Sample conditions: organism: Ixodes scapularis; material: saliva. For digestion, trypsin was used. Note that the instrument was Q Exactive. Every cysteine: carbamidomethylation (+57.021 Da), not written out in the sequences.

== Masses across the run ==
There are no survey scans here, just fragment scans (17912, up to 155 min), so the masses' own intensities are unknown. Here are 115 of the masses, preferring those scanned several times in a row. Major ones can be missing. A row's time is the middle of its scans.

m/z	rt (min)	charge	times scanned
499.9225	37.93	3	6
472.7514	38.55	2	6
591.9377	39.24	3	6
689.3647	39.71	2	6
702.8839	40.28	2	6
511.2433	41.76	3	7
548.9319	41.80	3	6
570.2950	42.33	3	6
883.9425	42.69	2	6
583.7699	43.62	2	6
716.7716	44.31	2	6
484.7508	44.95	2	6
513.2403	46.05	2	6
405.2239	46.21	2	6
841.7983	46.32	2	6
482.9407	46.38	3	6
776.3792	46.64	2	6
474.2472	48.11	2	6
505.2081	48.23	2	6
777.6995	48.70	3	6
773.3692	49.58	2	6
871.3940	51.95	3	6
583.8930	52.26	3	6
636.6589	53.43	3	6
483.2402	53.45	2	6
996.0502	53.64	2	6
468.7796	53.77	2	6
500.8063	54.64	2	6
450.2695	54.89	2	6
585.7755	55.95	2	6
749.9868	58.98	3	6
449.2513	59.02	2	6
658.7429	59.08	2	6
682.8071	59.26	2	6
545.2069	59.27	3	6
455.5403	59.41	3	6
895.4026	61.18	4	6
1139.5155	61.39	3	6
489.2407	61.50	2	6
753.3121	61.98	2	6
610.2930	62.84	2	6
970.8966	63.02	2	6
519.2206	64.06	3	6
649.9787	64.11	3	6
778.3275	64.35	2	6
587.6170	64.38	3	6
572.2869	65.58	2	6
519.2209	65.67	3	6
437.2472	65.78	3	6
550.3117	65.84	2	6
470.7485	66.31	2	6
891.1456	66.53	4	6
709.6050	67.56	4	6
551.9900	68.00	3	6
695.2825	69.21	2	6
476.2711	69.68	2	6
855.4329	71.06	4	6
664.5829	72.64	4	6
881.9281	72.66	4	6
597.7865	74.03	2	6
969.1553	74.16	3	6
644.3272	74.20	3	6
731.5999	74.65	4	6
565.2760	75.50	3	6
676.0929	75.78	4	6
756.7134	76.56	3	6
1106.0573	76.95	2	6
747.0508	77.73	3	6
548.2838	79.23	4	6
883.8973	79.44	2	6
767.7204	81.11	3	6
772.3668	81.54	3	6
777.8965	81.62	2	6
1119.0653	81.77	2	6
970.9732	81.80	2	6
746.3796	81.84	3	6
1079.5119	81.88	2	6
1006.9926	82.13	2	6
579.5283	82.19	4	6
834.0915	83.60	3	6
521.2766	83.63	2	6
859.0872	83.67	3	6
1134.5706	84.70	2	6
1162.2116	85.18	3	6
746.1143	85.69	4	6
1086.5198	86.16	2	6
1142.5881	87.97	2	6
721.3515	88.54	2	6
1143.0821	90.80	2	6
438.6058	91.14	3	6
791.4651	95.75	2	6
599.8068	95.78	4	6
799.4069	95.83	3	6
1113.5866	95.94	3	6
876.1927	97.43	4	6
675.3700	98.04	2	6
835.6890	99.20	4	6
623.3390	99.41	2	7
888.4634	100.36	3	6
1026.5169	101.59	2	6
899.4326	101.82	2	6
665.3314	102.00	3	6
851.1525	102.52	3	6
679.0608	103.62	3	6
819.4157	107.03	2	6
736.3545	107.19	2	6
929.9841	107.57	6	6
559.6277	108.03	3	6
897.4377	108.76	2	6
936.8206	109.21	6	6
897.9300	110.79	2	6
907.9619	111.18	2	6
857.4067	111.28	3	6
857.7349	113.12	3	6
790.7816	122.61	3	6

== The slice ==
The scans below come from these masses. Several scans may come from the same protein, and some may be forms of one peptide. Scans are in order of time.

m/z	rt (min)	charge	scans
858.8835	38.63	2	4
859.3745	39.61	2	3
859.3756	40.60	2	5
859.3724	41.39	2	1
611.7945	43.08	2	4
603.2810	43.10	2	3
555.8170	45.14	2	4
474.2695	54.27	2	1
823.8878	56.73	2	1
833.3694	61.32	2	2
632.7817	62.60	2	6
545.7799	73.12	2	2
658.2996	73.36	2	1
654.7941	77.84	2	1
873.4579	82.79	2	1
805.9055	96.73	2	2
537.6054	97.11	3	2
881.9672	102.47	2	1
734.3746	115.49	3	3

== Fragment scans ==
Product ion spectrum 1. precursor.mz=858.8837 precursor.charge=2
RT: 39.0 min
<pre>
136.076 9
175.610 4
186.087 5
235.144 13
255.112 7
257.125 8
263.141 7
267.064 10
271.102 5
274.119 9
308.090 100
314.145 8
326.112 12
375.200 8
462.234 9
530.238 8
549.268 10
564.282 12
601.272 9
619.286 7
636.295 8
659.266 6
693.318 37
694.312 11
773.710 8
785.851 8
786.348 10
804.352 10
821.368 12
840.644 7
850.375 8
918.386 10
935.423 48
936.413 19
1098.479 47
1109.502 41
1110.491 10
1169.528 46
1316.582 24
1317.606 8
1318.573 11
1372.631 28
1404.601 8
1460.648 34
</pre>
Possible identities: {"AGQGSFAYNQGSSSNNK": "99%"}
Source protein: Putative secreted protein (A0A4D5RVE2)
Explained peaks:
mz,ion
375.200,y3
462.234,y4
549.268,y5
636.295,y6
693.318,y7
821.368,y8
935.423,y9
1098.479,y10
1169.528,y11
1316.582,y12
1460.648,y14
257.125,b3
314.145,b4
619.286,b7
804.352,y8-NH3
918.386,y9-NH3
785.851,y15-H2O 2+
786.348,y15-NH3 2+
530.238,b6-H2O
601.272,b7-H2O
850.375,precursor-NH3 2+
186.087,internal GQ
136.076,Imm-Y

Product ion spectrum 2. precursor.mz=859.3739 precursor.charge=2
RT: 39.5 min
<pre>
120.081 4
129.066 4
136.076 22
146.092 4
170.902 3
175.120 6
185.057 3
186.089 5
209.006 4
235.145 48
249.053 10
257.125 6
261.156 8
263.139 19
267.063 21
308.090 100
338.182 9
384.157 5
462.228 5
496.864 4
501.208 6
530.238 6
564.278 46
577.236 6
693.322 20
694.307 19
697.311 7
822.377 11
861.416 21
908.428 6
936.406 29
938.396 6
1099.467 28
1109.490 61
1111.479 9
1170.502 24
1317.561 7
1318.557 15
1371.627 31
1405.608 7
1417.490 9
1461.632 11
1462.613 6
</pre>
Against scan 1, the neutral mass is about 0.98 Da heavier. Shared peaks include that scan's b3, y4 and y7. Shifted by that mass: scan 1's y9 to 936.406, y10 to 1099.467, y11 to 1170.502, y12 to 1317.561, y14 to 1461.632.
Possible identities: {"AGQGSFAYN[Deamidated]QGSSSNNK": "55%", "AGQGSFAYNQ[Deamidated]GSSSNNK": "30%", "AGQGSFAYNQGSSSN[Deamidated]NK": "5%"}
Same sequence; the site is what is uncertain.
Source protein: Putative secreted protein (A0A4D5RVE2)
Explained peaks (first sequence):
mz,ion
261.156,y2
462.228,y4
693.322,y7
936.406,y9
1099.467,y10
1170.502,y11
1317.561,y12
1461.632,y14
129.066,b2
257.125,b3
577.236,y11-NH3 2+
384.157,b5-NH3
530.238,b6-H2O
120.081,Imm-F
136.076,Imm-Y

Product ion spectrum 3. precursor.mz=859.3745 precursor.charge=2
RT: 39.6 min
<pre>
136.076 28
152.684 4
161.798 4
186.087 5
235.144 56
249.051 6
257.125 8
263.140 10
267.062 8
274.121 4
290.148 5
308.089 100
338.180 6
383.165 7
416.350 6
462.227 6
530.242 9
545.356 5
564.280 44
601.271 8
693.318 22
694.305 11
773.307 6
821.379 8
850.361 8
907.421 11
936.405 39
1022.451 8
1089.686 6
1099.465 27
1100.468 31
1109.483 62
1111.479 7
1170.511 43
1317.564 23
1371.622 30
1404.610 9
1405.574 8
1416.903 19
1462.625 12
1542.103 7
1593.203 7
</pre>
Relative to scan 1, this peptide measures about 0.98 Da heavier. Recurring here: that scan's b3, y4, y7 and y8. Moved by the same mass: scan 1's y9 to 936.405, y10 to 1099.465, y11 to 1170.511, y12 to 1317.564.
Possible identities: {"AGQGSFAYN[Deamidated]QGSSSNNK": "95%"}
Source protein: Putative secreted protein (A0A4D5RVE2)
Explained peaks:
mz,ion
462.227,y4
693.318,y7
821.379,y8
936.405,y9
1099.465,y10
1170.511,y11
1317.564,y12
1404.610,y13
257.125,b3
694.305,y13-NH3 2+
383.165,b5-H2O
530.242,b6-H2O
601.271,b7-H2O
850.361,precursor-H2O 2+
136.076,Imm-Y
1100.468,y10 iso1

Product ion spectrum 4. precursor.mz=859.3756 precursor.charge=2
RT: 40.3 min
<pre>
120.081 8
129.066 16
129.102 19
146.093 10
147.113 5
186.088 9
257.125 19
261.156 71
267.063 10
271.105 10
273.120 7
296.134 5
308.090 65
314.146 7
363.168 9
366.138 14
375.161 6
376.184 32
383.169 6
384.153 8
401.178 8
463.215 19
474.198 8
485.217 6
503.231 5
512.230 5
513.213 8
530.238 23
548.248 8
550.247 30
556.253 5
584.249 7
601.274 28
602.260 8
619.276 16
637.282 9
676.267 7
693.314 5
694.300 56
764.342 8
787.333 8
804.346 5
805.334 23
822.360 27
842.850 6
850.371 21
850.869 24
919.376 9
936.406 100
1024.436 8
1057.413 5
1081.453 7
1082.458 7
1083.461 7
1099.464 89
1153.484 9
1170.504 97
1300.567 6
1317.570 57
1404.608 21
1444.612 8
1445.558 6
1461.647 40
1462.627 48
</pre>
Same precursor as scan 3. A modification may sit on another residue here, which would move the fragments between the two sites. Shared peaks include that scan's b3, y9, y10, y11, y12 and y13.
Possible identities: {"AGQGSFAYNQGSSSN[Deamidated]NK": "95%"}
Source protein: Putative secreted protein (A0A4D5RVE2)
Explained peaks:
mz,ion
147.113,y1
261.156,y2
376.184,y3
463.215,y4
550.247,y5
637.282,y6
694.300,y7
822.360,y8
936.406,y9
1099.464,y10
1170.504,y11
1317.570,y12
1404.608,y13
129.066,b2
257.125,b3
314.146,b4
401.178,b5
548.248,b6
619.276,b7
1024.436,b10
129.102,y1-H2O
804.346,y8-H2O
805.334,y8-NH3
919.376,y9-NH3
1153.484,y11-NH3
1444.612,y14-NH3
296.134,b4-H2O
383.169,b5-H2O
384.153,b5-NH3
530.238,b6-H2O
601.274,b7-H2O
602.260,b7-NH3
764.342,b8-H2O
850.371,precursor-H2O 2+
850.869,precursor-NH3 2+
186.088,internal GQ
273.120,internal QGS
363.168,internal GSFA
120.081,Imm-F

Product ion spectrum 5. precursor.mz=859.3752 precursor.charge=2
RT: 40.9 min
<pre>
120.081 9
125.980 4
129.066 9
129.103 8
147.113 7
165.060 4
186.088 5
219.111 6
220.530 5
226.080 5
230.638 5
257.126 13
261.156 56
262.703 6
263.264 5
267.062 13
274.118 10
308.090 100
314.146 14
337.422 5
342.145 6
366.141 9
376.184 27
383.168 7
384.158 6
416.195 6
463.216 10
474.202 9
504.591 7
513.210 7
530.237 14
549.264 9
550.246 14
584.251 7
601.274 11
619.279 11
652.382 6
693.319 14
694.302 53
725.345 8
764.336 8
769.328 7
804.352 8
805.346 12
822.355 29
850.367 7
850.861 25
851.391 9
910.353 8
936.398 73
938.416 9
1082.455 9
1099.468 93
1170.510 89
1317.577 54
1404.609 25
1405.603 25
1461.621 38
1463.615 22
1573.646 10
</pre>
The same precursor as scan 4. The peaks in common include scan 4's y5, y7, y8, y9, y10, y11, y12 and y13.
Possible identities: {"AGQGSFAYNQGSSSN[Deamidated]NK": "95%"}
Source protein: Putative secreted protein (A0A4D5RVE2)
Explained peaks:
mz,ion
147.113,y1
261.156,y2
376.184,y3
463.216,y4
550.246,y5
694.302,y7
822.355,y8
936.398,y9
1099.468,y10
1170.510,y11
1317.577,y12
1404.609,y13
1461.621,y14
129.066,b2
257.126,b3
314.146,b4
619.279,b7
129.103,y1-H2O
804.352,y8-H2O
805.346,y8-NH3
1082.455,y10-NH3
383.168,b5-H2O
384.158,b5-NH3
530.237,b6-H2O
601.274,b7-H2O
764.336,b8-H2O
850.367,precursor-H2O 2+
850.861,precursor-NH3 2+
186.088,internal GQ
219.111,internal FA
120.081,Imm-F
1405.603,y13 iso1

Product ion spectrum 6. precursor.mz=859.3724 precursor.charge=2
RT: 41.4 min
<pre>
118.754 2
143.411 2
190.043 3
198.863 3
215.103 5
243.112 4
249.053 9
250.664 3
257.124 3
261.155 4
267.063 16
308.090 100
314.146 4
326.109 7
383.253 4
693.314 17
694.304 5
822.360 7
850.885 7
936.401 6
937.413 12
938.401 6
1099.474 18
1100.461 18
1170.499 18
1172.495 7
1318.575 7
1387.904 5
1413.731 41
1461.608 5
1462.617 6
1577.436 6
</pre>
Possible identities: {"AGQGSFAYNQ[Deamidated]GSSSNNK": "45%", "AGQGSFAYNQGSSSN[Deamidated]NK": "45%"}
Same sequence; the site is what is uncertain.
Source protein: Putative secreted protein (A0A4D5RVE2)
Explained peaks (first sequence):
mz,ion
261.155,y2
693.314,y7
822.360,y8
936.401,y9
1170.499,y11
257.124,b3
314.146,b4

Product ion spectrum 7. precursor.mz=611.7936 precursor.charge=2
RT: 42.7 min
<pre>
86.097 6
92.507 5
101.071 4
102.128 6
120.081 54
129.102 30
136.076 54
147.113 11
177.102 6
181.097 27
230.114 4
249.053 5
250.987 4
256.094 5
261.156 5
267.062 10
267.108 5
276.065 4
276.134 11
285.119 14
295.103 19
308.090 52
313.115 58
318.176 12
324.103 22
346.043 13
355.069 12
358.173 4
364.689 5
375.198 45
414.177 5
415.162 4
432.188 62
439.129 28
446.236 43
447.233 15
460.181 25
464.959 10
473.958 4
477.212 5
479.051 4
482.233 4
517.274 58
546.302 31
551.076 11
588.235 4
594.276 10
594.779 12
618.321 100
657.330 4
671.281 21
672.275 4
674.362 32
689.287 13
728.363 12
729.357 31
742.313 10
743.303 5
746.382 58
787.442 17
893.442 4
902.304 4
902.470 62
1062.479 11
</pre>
Possible identities: {"QGSGFQTAAGGNK": "99%"}
Source protein: Putative secreted protein (A0A4D5RVE2)
Explained peaks:
mz,ion
147.113,y1
261.156,y2
318.176,y3
375.198,y4
446.236,y5
517.274,y6
618.321,y7
746.382,y8
893.442,y9
447.233,y9 2+
477.212,b5
129.102,y1-H2O
358.173,y4-NH3
728.363,y8-H2O
729.357,y8-NH3
364.689,y8-H2O 2+
256.094,b3-NH3
313.115,b4-NH3
460.181,b5-NH3
588.235,b6-NH3
689.287,b7-NH3
101.071,a1
230.114,internal QT
276.134,internal FQ
120.081,Imm-F

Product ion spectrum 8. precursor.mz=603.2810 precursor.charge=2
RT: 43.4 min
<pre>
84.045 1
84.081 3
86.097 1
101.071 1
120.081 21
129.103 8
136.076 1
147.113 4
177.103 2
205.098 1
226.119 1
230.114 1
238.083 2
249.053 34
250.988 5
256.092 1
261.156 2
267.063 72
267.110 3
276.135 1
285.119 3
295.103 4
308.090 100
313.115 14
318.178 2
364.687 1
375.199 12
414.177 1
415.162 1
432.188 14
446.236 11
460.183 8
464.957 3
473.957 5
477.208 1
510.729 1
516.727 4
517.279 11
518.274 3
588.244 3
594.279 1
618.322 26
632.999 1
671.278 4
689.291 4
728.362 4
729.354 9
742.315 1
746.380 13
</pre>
Against scan 7, the neutral mass is about 17.03 Da lighter. Recurring here: that scan's y1, y2, y3, y4, y5, y6, y7 and y8. Shifted by that mass: that scan's b5 to 460.183.
Possible identities: {"[Gln->pyro-Glu]-QGSGFQTAAGGNK": "99%"}
Source protein: Putative secreted protein (A0A4D5RVE2)
Explained peaks:
mz,ion
147.113,y1
261.156,y2
318.178,y3
375.199,y4
446.236,y5
517.279,y6
618.322,y7
746.380,y8
256.092,b3
313.115,b4
460.183,b5
588.244,b6
689.291,b7
129.103,y1-H2O
728.362,y8-H2O
729.354,y8-NH3
364.687,y8-H2O 2+
238.083,b3-H2O
295.103,b4-H2O
671.278,b7-H2O
742.315,b8-H2O
84.045,a1
285.119,a4
432.188,a5
594.279,precursor-H2O 2+
84.081,Imm-K-NH3
101.071,Imm-Q
120.081,Imm-F

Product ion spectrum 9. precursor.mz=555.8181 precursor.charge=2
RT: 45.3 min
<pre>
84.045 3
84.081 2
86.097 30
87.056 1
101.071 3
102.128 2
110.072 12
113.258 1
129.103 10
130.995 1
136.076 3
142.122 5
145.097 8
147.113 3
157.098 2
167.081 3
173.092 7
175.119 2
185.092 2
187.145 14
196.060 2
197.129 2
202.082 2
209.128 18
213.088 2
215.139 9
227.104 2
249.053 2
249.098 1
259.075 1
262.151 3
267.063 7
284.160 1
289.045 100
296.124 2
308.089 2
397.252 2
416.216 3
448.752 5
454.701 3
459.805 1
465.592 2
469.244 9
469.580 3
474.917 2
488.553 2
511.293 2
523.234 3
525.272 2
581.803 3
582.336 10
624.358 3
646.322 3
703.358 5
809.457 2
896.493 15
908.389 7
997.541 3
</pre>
Possible identities: {"LTSNIANHLK": "99%"}
Source protein: Catalase (A0A4D5RXB2)
Explained peaks:
mz,ion
147.113,y1
397.252,y3
511.293,y4
582.336,y5
809.457,y7
896.493,y8
448.752,y8 2+
997.541,y9
215.139,b2
416.216,b4
129.103,y1-H2O
197.129,b2-H2O
284.160,b3-H2O
187.145,a2
84.081,Imm-K-NH3
86.097,Imm-L/I
87.056,Imm-N
110.072,Imm-H

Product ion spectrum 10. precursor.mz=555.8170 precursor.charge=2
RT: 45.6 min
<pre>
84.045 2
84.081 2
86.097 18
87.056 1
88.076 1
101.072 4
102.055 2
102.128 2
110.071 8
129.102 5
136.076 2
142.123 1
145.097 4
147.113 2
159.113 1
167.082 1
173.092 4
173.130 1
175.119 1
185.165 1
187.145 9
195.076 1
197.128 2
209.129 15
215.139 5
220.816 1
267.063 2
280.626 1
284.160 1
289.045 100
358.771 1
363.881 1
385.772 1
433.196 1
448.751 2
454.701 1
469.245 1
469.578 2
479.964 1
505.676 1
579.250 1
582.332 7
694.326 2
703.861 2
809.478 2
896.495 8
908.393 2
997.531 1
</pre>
Same precursor as scan 9 and at about the same time. Recurring here: scan 9's b2, y1, y5, y8, y8 2+ and y9.
Possible identities: {"LTSNIANHLK": "99%"}
Source protein: Catalase (A0A4D5RXB2)
Explained peaks:
mz,ion
147.113,y1
582.332,y5
896.495,y8
448.751,y8 2+
997.531,y9
215.139,b2
129.102,y1-H2O
197.128,b2-H2O
284.160,b3-H2O
187.145,a2
84.081,Imm-K-NH3
86.097,Imm-L/I
87.056,Imm-N
110.071,Imm-H

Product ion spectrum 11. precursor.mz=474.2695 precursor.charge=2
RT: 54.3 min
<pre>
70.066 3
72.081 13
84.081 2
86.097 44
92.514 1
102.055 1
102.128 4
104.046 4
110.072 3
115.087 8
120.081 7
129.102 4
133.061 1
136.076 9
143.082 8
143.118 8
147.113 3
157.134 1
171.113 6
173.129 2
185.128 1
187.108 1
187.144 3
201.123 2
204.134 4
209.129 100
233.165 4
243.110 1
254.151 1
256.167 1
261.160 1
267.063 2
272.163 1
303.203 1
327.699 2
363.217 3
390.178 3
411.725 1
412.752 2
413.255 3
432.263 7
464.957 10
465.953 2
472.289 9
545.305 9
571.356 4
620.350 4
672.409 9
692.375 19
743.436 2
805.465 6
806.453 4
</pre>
Possible identities: {"AAIFNQVGK": "99%"}
Source protein: a variant or close relative of Catalase (A0A4D5RXB2)
Explained peaks:
mz,ion
147.113,y1
204.134,y2
303.203,y3
545.305,y5
692.375,y6
805.465,y7
143.082,b2
256.167,b3
129.102,y1-H2O
187.108,y2-NH3
413.255,y4-H2O
115.087,a2
390.178,internal FNQ
72.081,Imm-V
84.081,Imm-K-NH3
86.097,Imm-L/I
120.081,Imm-F

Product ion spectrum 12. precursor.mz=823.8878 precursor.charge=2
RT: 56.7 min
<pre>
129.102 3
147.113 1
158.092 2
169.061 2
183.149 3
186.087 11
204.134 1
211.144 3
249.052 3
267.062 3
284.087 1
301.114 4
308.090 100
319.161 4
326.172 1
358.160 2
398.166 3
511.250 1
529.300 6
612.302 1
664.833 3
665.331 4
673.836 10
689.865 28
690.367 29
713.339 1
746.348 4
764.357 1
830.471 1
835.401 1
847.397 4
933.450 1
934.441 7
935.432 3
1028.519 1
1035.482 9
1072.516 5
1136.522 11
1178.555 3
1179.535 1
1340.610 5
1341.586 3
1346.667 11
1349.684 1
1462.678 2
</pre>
Possible identities: {"NADPLTTSTGCPIGDK": "99%"}
Source protein: Catalase (A0A4D5RXB2)
Explained peaks:
mz,ion
147.113,y1
319.161,y3
529.300,y5
746.348,y7
847.397,y8
934.441,y9
1035.482,y10
1136.522,y11
1346.667,y13
673.836,y13 2+
186.087,b2
301.114,b3
398.166,b4
511.250,b5
612.302,b6
713.339,b7
129.102,y1-H2O
664.833,y13-H2O 2+
665.331,y13-NH3 2+
169.061,b2-NH3
284.087,b3-NH3
158.092,a2
326.172,internal DPL

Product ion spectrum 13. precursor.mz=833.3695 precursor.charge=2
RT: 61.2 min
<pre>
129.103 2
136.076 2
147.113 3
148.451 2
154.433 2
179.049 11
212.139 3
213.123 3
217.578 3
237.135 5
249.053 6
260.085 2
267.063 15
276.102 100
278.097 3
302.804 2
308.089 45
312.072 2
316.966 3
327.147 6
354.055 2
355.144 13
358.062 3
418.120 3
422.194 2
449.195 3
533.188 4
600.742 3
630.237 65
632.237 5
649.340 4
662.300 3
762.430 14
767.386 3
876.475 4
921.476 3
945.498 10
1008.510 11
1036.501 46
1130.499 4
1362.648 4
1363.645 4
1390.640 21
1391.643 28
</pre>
Possible identities: {"GLLHGGGGIGGCPPCPC": "90%"}
Source protein: Putative secreted protein (A0A4D5RVE2)
Explained peaks:
mz,ion
179.049,y1
276.102,y2
533.188,y4
630.237,y5
649.340,b8
762.430,b9
876.475,b11
1036.501,b12
1390.640,b15
418.120,y3-H2O
1008.510,a12
1362.648,a15
355.144,internal CPP
1363.645,a15 iso1
1391.643,b15 iso1

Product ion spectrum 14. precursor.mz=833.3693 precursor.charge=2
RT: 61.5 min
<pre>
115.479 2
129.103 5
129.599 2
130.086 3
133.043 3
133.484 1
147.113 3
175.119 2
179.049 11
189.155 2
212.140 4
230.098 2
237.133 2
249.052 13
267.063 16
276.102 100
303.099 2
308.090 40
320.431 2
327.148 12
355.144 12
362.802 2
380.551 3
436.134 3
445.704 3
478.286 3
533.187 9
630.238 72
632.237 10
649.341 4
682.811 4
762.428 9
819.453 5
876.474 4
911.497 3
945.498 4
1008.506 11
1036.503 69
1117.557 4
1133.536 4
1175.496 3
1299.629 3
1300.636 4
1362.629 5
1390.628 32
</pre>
Same precursor as scan 13 and at about the same time. Recurring here: scan 13's b9, b11, b12, b15, y1, y2, y4 and y5.
Possible identities: {"GLLHGGGGIGGCPPCPC": "99%"}
Source protein: Putative secreted protein (A0A4D5RVE2)
Explained peaks:
mz,ion
179.049,y1
276.102,y2
436.134,y3
533.187,y4
630.238,y5
649.341,b8
762.428,b9
819.453,b10
876.474,b11
1036.503,b12
1390.628,b15
1008.506,a12
355.144,internal CPP
133.043,Imm-C(cam)

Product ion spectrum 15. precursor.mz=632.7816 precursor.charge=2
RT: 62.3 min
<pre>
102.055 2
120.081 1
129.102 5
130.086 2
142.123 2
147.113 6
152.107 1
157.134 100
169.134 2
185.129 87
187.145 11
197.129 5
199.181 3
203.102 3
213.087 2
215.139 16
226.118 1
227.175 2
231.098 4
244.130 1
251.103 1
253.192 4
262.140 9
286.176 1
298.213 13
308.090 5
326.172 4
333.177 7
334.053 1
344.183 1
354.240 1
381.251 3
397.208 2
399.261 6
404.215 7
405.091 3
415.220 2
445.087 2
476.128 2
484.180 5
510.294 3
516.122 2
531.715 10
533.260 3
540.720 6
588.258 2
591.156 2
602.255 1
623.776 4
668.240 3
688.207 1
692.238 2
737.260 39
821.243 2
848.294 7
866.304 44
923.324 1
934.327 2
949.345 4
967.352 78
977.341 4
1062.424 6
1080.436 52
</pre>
Possible identities: unknown

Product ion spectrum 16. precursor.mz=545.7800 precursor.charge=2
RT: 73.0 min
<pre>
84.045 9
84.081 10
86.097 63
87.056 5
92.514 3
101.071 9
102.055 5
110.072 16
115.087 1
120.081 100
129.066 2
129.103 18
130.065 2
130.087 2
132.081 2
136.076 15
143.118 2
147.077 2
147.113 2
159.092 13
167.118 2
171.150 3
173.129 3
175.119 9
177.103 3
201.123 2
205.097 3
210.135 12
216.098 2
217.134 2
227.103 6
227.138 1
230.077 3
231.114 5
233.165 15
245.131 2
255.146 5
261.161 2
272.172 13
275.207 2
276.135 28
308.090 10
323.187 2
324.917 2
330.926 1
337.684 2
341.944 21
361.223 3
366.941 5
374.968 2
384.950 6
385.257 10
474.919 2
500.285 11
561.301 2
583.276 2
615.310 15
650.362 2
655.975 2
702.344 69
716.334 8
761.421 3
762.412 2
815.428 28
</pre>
Possible identities: {"AGFLSDDIPR": "99%"}
Source protein: Actin, putative (8023502, B7P258)
Explained peaks:
mz,ion
175.119,y1
272.172,y2
385.257,y3
500.285,y4
615.310,y5
702.344,y6
815.428,y7
129.066,b2
276.135,b3
255.146,y2-NH3
101.071,a2
173.129,internal LS-CO
177.103,internal GF-CO
201.123,internal LS
205.097,internal GF
233.165,internal FL-CO
261.161,internal FL
86.097,Imm-L/I
120.081,Imm-F

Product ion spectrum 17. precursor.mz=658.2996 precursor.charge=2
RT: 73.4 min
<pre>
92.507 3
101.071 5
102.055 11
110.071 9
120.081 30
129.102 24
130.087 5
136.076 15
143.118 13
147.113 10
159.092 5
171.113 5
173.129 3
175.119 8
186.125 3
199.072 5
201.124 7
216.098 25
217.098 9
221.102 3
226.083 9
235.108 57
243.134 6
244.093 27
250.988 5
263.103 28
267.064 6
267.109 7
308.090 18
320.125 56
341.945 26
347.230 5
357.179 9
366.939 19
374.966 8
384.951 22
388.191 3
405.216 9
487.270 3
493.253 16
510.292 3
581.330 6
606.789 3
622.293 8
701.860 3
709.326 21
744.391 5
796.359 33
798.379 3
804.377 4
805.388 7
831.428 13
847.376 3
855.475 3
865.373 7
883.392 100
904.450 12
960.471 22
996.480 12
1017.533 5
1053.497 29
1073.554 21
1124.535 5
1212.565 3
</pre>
Possible identities: {"N[Deamidated]FGLSSSEGFNR": "98%"}
Source protein: Putative secreted protein (A0A4D5RVE2)
Explained peaks:
mz,ion
175.119,y1
493.253,y4
622.293,y5
709.326,y6
796.359,y7
883.392,y8
996.480,y9
1053.497,y10
263.103,b2
320.125,b3
865.373,y8-H2O
235.108,a2
143.118,internal GL-CO
171.113,internal GL
173.129,internal LS-CO
201.124,internal LS
405.216,internal FGLS
102.055,Imm-E
120.081,Imm-F

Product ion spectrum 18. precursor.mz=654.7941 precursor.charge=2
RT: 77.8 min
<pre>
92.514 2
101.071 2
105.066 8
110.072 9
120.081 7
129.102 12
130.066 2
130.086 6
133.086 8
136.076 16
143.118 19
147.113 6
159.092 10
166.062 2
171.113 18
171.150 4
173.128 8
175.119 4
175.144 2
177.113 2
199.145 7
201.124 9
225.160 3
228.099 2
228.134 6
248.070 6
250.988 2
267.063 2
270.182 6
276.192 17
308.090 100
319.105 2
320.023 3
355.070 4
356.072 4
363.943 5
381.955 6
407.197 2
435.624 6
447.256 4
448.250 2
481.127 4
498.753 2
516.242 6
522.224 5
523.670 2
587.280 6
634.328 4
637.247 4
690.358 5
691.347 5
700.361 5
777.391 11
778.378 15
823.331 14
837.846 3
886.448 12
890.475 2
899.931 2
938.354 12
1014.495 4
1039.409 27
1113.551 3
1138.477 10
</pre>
Possible identities: {"GLVTDWDDMEK": "99%"}
Source protein: Actin, putative (8023502, B7P258)
Explained peaks:
mz,ion
147.113,y1
407.197,y3
522.224,y4
637.247,y5
823.331,y6
938.354,y7
1039.409,y8
1138.477,y9
171.113,b2
270.182,b3
129.102,y1-H2O
130.086,y1-NH3
143.118,a2
159.092,Imm-W

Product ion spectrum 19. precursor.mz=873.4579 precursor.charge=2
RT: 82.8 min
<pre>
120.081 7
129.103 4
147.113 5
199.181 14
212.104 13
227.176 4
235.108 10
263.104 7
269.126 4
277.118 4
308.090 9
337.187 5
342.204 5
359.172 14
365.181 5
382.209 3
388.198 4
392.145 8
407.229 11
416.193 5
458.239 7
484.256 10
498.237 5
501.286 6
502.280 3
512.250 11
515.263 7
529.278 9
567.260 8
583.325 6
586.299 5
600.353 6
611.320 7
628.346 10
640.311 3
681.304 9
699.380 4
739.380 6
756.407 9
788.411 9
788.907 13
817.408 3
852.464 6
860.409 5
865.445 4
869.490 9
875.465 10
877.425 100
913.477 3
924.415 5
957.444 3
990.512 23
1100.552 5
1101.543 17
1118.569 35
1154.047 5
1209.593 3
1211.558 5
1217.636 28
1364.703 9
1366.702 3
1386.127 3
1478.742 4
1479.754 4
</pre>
Possible identities: {"LGPNFVQIPVNCPYK": "99%"}
Source protein: Catalase (A0A4D5RXB2)
Explained peaks:
mz,ion
147.113,y1
407.229,y3
567.260,y4
681.304,y5
877.425,y7
990.512,y8
1118.569,y9
1217.636,y10
1364.703,y11
1478.742,y12
788.411,y13 2+
382.209,b4
529.278,b5
628.346,b6
756.407,b7
869.490,b8
129.103,y1-H2O
1101.543,y9-NH3
365.181,b4-NH3
512.250,b5-NH3
611.320,b6-NH3
739.380,b7-NH3
852.464,b8-NH3
501.286,a5
600.353,a6
212.104,internal PN
269.126,internal GPN
359.172,internal PNF
416.193,internal GPNF
458.239,internal PNFV
586.299,internal PNFVQ
699.380,internal PNFVQI
120.081,Imm-F
788.907,y13 2+ iso1
1479.754,y12 iso1

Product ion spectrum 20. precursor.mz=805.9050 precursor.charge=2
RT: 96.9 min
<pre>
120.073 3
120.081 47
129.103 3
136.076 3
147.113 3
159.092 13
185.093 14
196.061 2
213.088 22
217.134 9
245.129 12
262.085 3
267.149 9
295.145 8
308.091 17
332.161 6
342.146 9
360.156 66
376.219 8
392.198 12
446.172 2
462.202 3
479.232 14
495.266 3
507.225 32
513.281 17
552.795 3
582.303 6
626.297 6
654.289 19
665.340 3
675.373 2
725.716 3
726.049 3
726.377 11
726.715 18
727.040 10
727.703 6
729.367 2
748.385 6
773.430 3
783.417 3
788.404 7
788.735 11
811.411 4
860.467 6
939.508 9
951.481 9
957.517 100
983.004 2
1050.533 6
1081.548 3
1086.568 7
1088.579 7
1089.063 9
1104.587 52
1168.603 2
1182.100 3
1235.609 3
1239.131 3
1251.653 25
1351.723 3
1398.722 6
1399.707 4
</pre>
Possible identities: {"DPFFFPSFIHTQK": "99%"}
Source protein: Catalase (A0A4D5RXB2)
Explained peaks:
mz,ion
147.113,y1
376.219,y3
513.281,y4
773.430,y6
860.467,y7
957.517,y8
1104.587,y9
552.795,y9 2+
1251.653,y10
1398.722,y11
748.385,y12 2+
213.088,b2
360.156,b3
507.225,b4
654.289,b5
129.103,y1-H2O
495.266,y4-H2O
939.508,y8-H2O
1086.568,y9-H2O
342.146,b3-H2O
185.093,a2
332.161,a3
479.232,a4
626.297,a5
217.134,internal PF-CO
245.129,internal PF
267.149,internal FF-CO
295.145,internal FF
392.198,internal PFF
582.303,internal PSFIH
120.081,Imm-F

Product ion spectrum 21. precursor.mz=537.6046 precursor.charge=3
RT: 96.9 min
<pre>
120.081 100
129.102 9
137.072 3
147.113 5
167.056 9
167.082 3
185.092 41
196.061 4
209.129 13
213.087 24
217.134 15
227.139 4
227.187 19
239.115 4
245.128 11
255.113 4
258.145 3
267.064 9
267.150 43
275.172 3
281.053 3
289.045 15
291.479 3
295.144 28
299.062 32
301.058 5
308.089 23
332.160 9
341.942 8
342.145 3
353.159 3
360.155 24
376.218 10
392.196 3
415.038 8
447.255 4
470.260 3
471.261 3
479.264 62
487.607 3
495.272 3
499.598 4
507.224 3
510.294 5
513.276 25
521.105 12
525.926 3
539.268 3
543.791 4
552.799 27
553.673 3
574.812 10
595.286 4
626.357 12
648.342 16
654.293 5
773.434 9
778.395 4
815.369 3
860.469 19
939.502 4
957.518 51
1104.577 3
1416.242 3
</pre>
Same neutral mass as scan 20, in a different charge state and at about the same time. Shared peaks include scan 20's y1, y3, y4, y6, y7, y8, y9 and y9 2+.
Possible identities: {"DPFFFPSFIHTQK": "99%"}
Source protein: Catalase (A0A4D5RXB2)
Explained peaks:
mz,ion
147.113,y1
275.172,y2
376.218,y3
513.276,y4
626.357,y5
773.434,y6
860.469,y7
957.518,y8
479.264,y8 2+
1104.577,y9
552.799,y9 2+
213.087,b2
360.155,b3
507.224,b4
654.293,b5
129.102,y1-H2O
258.145,y2-NH3
495.272,y4-H2O
939.502,y8-H2O
470.260,y8-H2O 2+
543.791,y9-H2O 2+
342.145,b3-H2O
185.092,a2
332.160,a3
217.134,internal PF-CO
239.115,internal HT
245.128,internal PF
267.150,internal FF-CO
295.144,internal FF
392.196,internal PFF
539.268,internal PFFF
120.081,Imm-F

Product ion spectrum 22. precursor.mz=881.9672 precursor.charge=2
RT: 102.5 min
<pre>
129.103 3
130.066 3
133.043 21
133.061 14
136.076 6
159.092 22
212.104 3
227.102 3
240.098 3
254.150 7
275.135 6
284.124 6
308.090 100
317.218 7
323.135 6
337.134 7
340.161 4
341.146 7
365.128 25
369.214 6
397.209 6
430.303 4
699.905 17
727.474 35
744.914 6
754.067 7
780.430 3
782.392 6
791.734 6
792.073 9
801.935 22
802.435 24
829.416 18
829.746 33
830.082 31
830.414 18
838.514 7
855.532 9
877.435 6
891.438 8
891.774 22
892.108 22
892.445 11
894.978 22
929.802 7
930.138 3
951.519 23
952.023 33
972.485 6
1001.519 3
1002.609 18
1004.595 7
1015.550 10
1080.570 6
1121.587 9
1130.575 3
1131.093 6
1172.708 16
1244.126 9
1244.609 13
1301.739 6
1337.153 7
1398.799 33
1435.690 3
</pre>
Possible identities: {"FGCPEGLFQPSLLGLK": "99%"}
Source protein: Actin, putative (8023502, B7P258)
Explained peaks:
mz,ion
317.218,y3
430.303,y4
727.474,y7
855.532,y8
1002.609,y9
1172.708,y11
1301.739,y12
1398.799,y13
699.905,y13 2+
365.128,b3
129.103,y1-H2O
337.134,a3
284.124,internal PEG
397.209,internal PEGL
133.043,Imm-C(cam)

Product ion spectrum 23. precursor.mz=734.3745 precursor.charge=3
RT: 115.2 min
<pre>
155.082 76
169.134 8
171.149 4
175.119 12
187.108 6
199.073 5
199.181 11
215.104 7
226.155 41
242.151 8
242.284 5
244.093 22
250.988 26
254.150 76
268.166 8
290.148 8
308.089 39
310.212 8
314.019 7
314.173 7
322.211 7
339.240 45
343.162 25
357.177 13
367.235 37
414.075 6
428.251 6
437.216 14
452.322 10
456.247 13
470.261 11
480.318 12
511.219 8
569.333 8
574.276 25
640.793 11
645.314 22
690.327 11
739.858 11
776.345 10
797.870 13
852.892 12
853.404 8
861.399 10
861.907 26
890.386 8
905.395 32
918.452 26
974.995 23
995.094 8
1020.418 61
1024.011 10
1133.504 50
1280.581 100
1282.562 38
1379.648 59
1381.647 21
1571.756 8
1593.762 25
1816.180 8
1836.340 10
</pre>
Possible identities: {"GPVLIQDVVFLDEMAHFDR": "99%"}
Source protein: Catalase (A0A4D5RXB2)
Explained peaks:
mz,ion
175.119,y1
290.148,y2
437.216,y3
574.276,y4
645.314,y5
776.345,y6
905.395,y7
1020.418,y8
1133.504,y9
1280.581,y10
640.793,y10 2+
1379.648,y11
690.327,y11 2+
739.858,y12 2+
1593.762,y13
861.399,y14 2+
1024.011,y17 2+
155.082,b2
254.150,b3
367.235,b4
480.318,b5
852.892,y14-NH3 2+
226.155,a3
339.240,a4
452.322,a5
187.108,internal DV-CO
215.104,internal DV
242.151,internal IQ
244.093,internal QD
310.212,internal PVL
314.173,internal DVV
343.162,internal QDV
357.177,internal IQD
456.247,internal IQDV
470.261,internal LIQD

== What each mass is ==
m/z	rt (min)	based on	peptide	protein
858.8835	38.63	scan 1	AGQGSFAYNQGSSSNNK	Putative secreted protein (A0A4D5RVE2)
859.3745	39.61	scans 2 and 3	AGQGSFAYN[Deamidated]QGSSSNNK	Putative secreted protein (A0A4D5RVE2)
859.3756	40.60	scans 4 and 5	AGQGSFAYNQGSSSN[Deamidated]NK	Putative secreted protein (A0A4D5RVE2)
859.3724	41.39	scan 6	AGQGSFAYNQ[Deamidated]GSSSNNK (site uncertain)	Putative secreted protein (A0A4D5RVE2)
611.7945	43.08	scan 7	QGSGFQTAAGGNK	Putative secreted protein (A0A4D5RVE2)
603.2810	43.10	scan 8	[Gln->pyro-Glu]-QGSGFQTAAGGNK	Putative secreted protein (A0A4D5RVE2)
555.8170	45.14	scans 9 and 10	LTSNIANHLK	Catalase (A0A4D5RXB2)
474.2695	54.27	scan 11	AAIFNQVGK	a variant or close relative of Catalase (A0A4D5RXB2)
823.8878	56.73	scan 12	NADPLTTSTGCPIGDK	Catalase (A0A4D5RXB2)
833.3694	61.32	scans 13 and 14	GLLHGGGGIGGCPPCPC	Putative secreted protein (A0A4D5RVE2)
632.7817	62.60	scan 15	no label	-
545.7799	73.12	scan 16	AGFLSDDIPR	Actin, putative (B7P258)
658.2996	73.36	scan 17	N[Deamidated]FGLSSSEGFNR	Putative secreted protein (A0A4D5RVE2)
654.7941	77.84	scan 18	GLVTDWDDMEK	Actin, putative (B7P258)
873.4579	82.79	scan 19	LGPNFVQIPVNCPYK	Catalase (A0A4D5RXB2)
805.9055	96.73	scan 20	DPFFFPSFIHTQK	Catalase (A0A4D5RXB2)
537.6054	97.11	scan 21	DPFFFPSFIHTQK	Catalase (A0A4D5RXB2)
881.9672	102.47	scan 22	FGCPEGLFQPSLLGLK	Actin, putative (B7P258)
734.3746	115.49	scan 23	GPVLIQDVVFLDEMAHFDR	Catalase (A0A4D5RXB2)

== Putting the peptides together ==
- Scans 1, 2, 3, 4, 5, 6, 7, 8, 13, 14 and 17: 4 peptides of Putative secreted protein (A0A4D5RVE2). These scans cover residues 33-49, 187-216 and 228-239 of its 270 residues.
- Scans 9, 10, 11, 12, 19, 20, 21 and 23: 6 peptides of Catalase (A0A4D5RXB2) or of its close relatives.
- Scans 16, 18 and 22: 3 peptides of Actin, putative (8023502, B7P258). These scans cover residues 15-24, 70-80 and 249-264 of its 374 residues.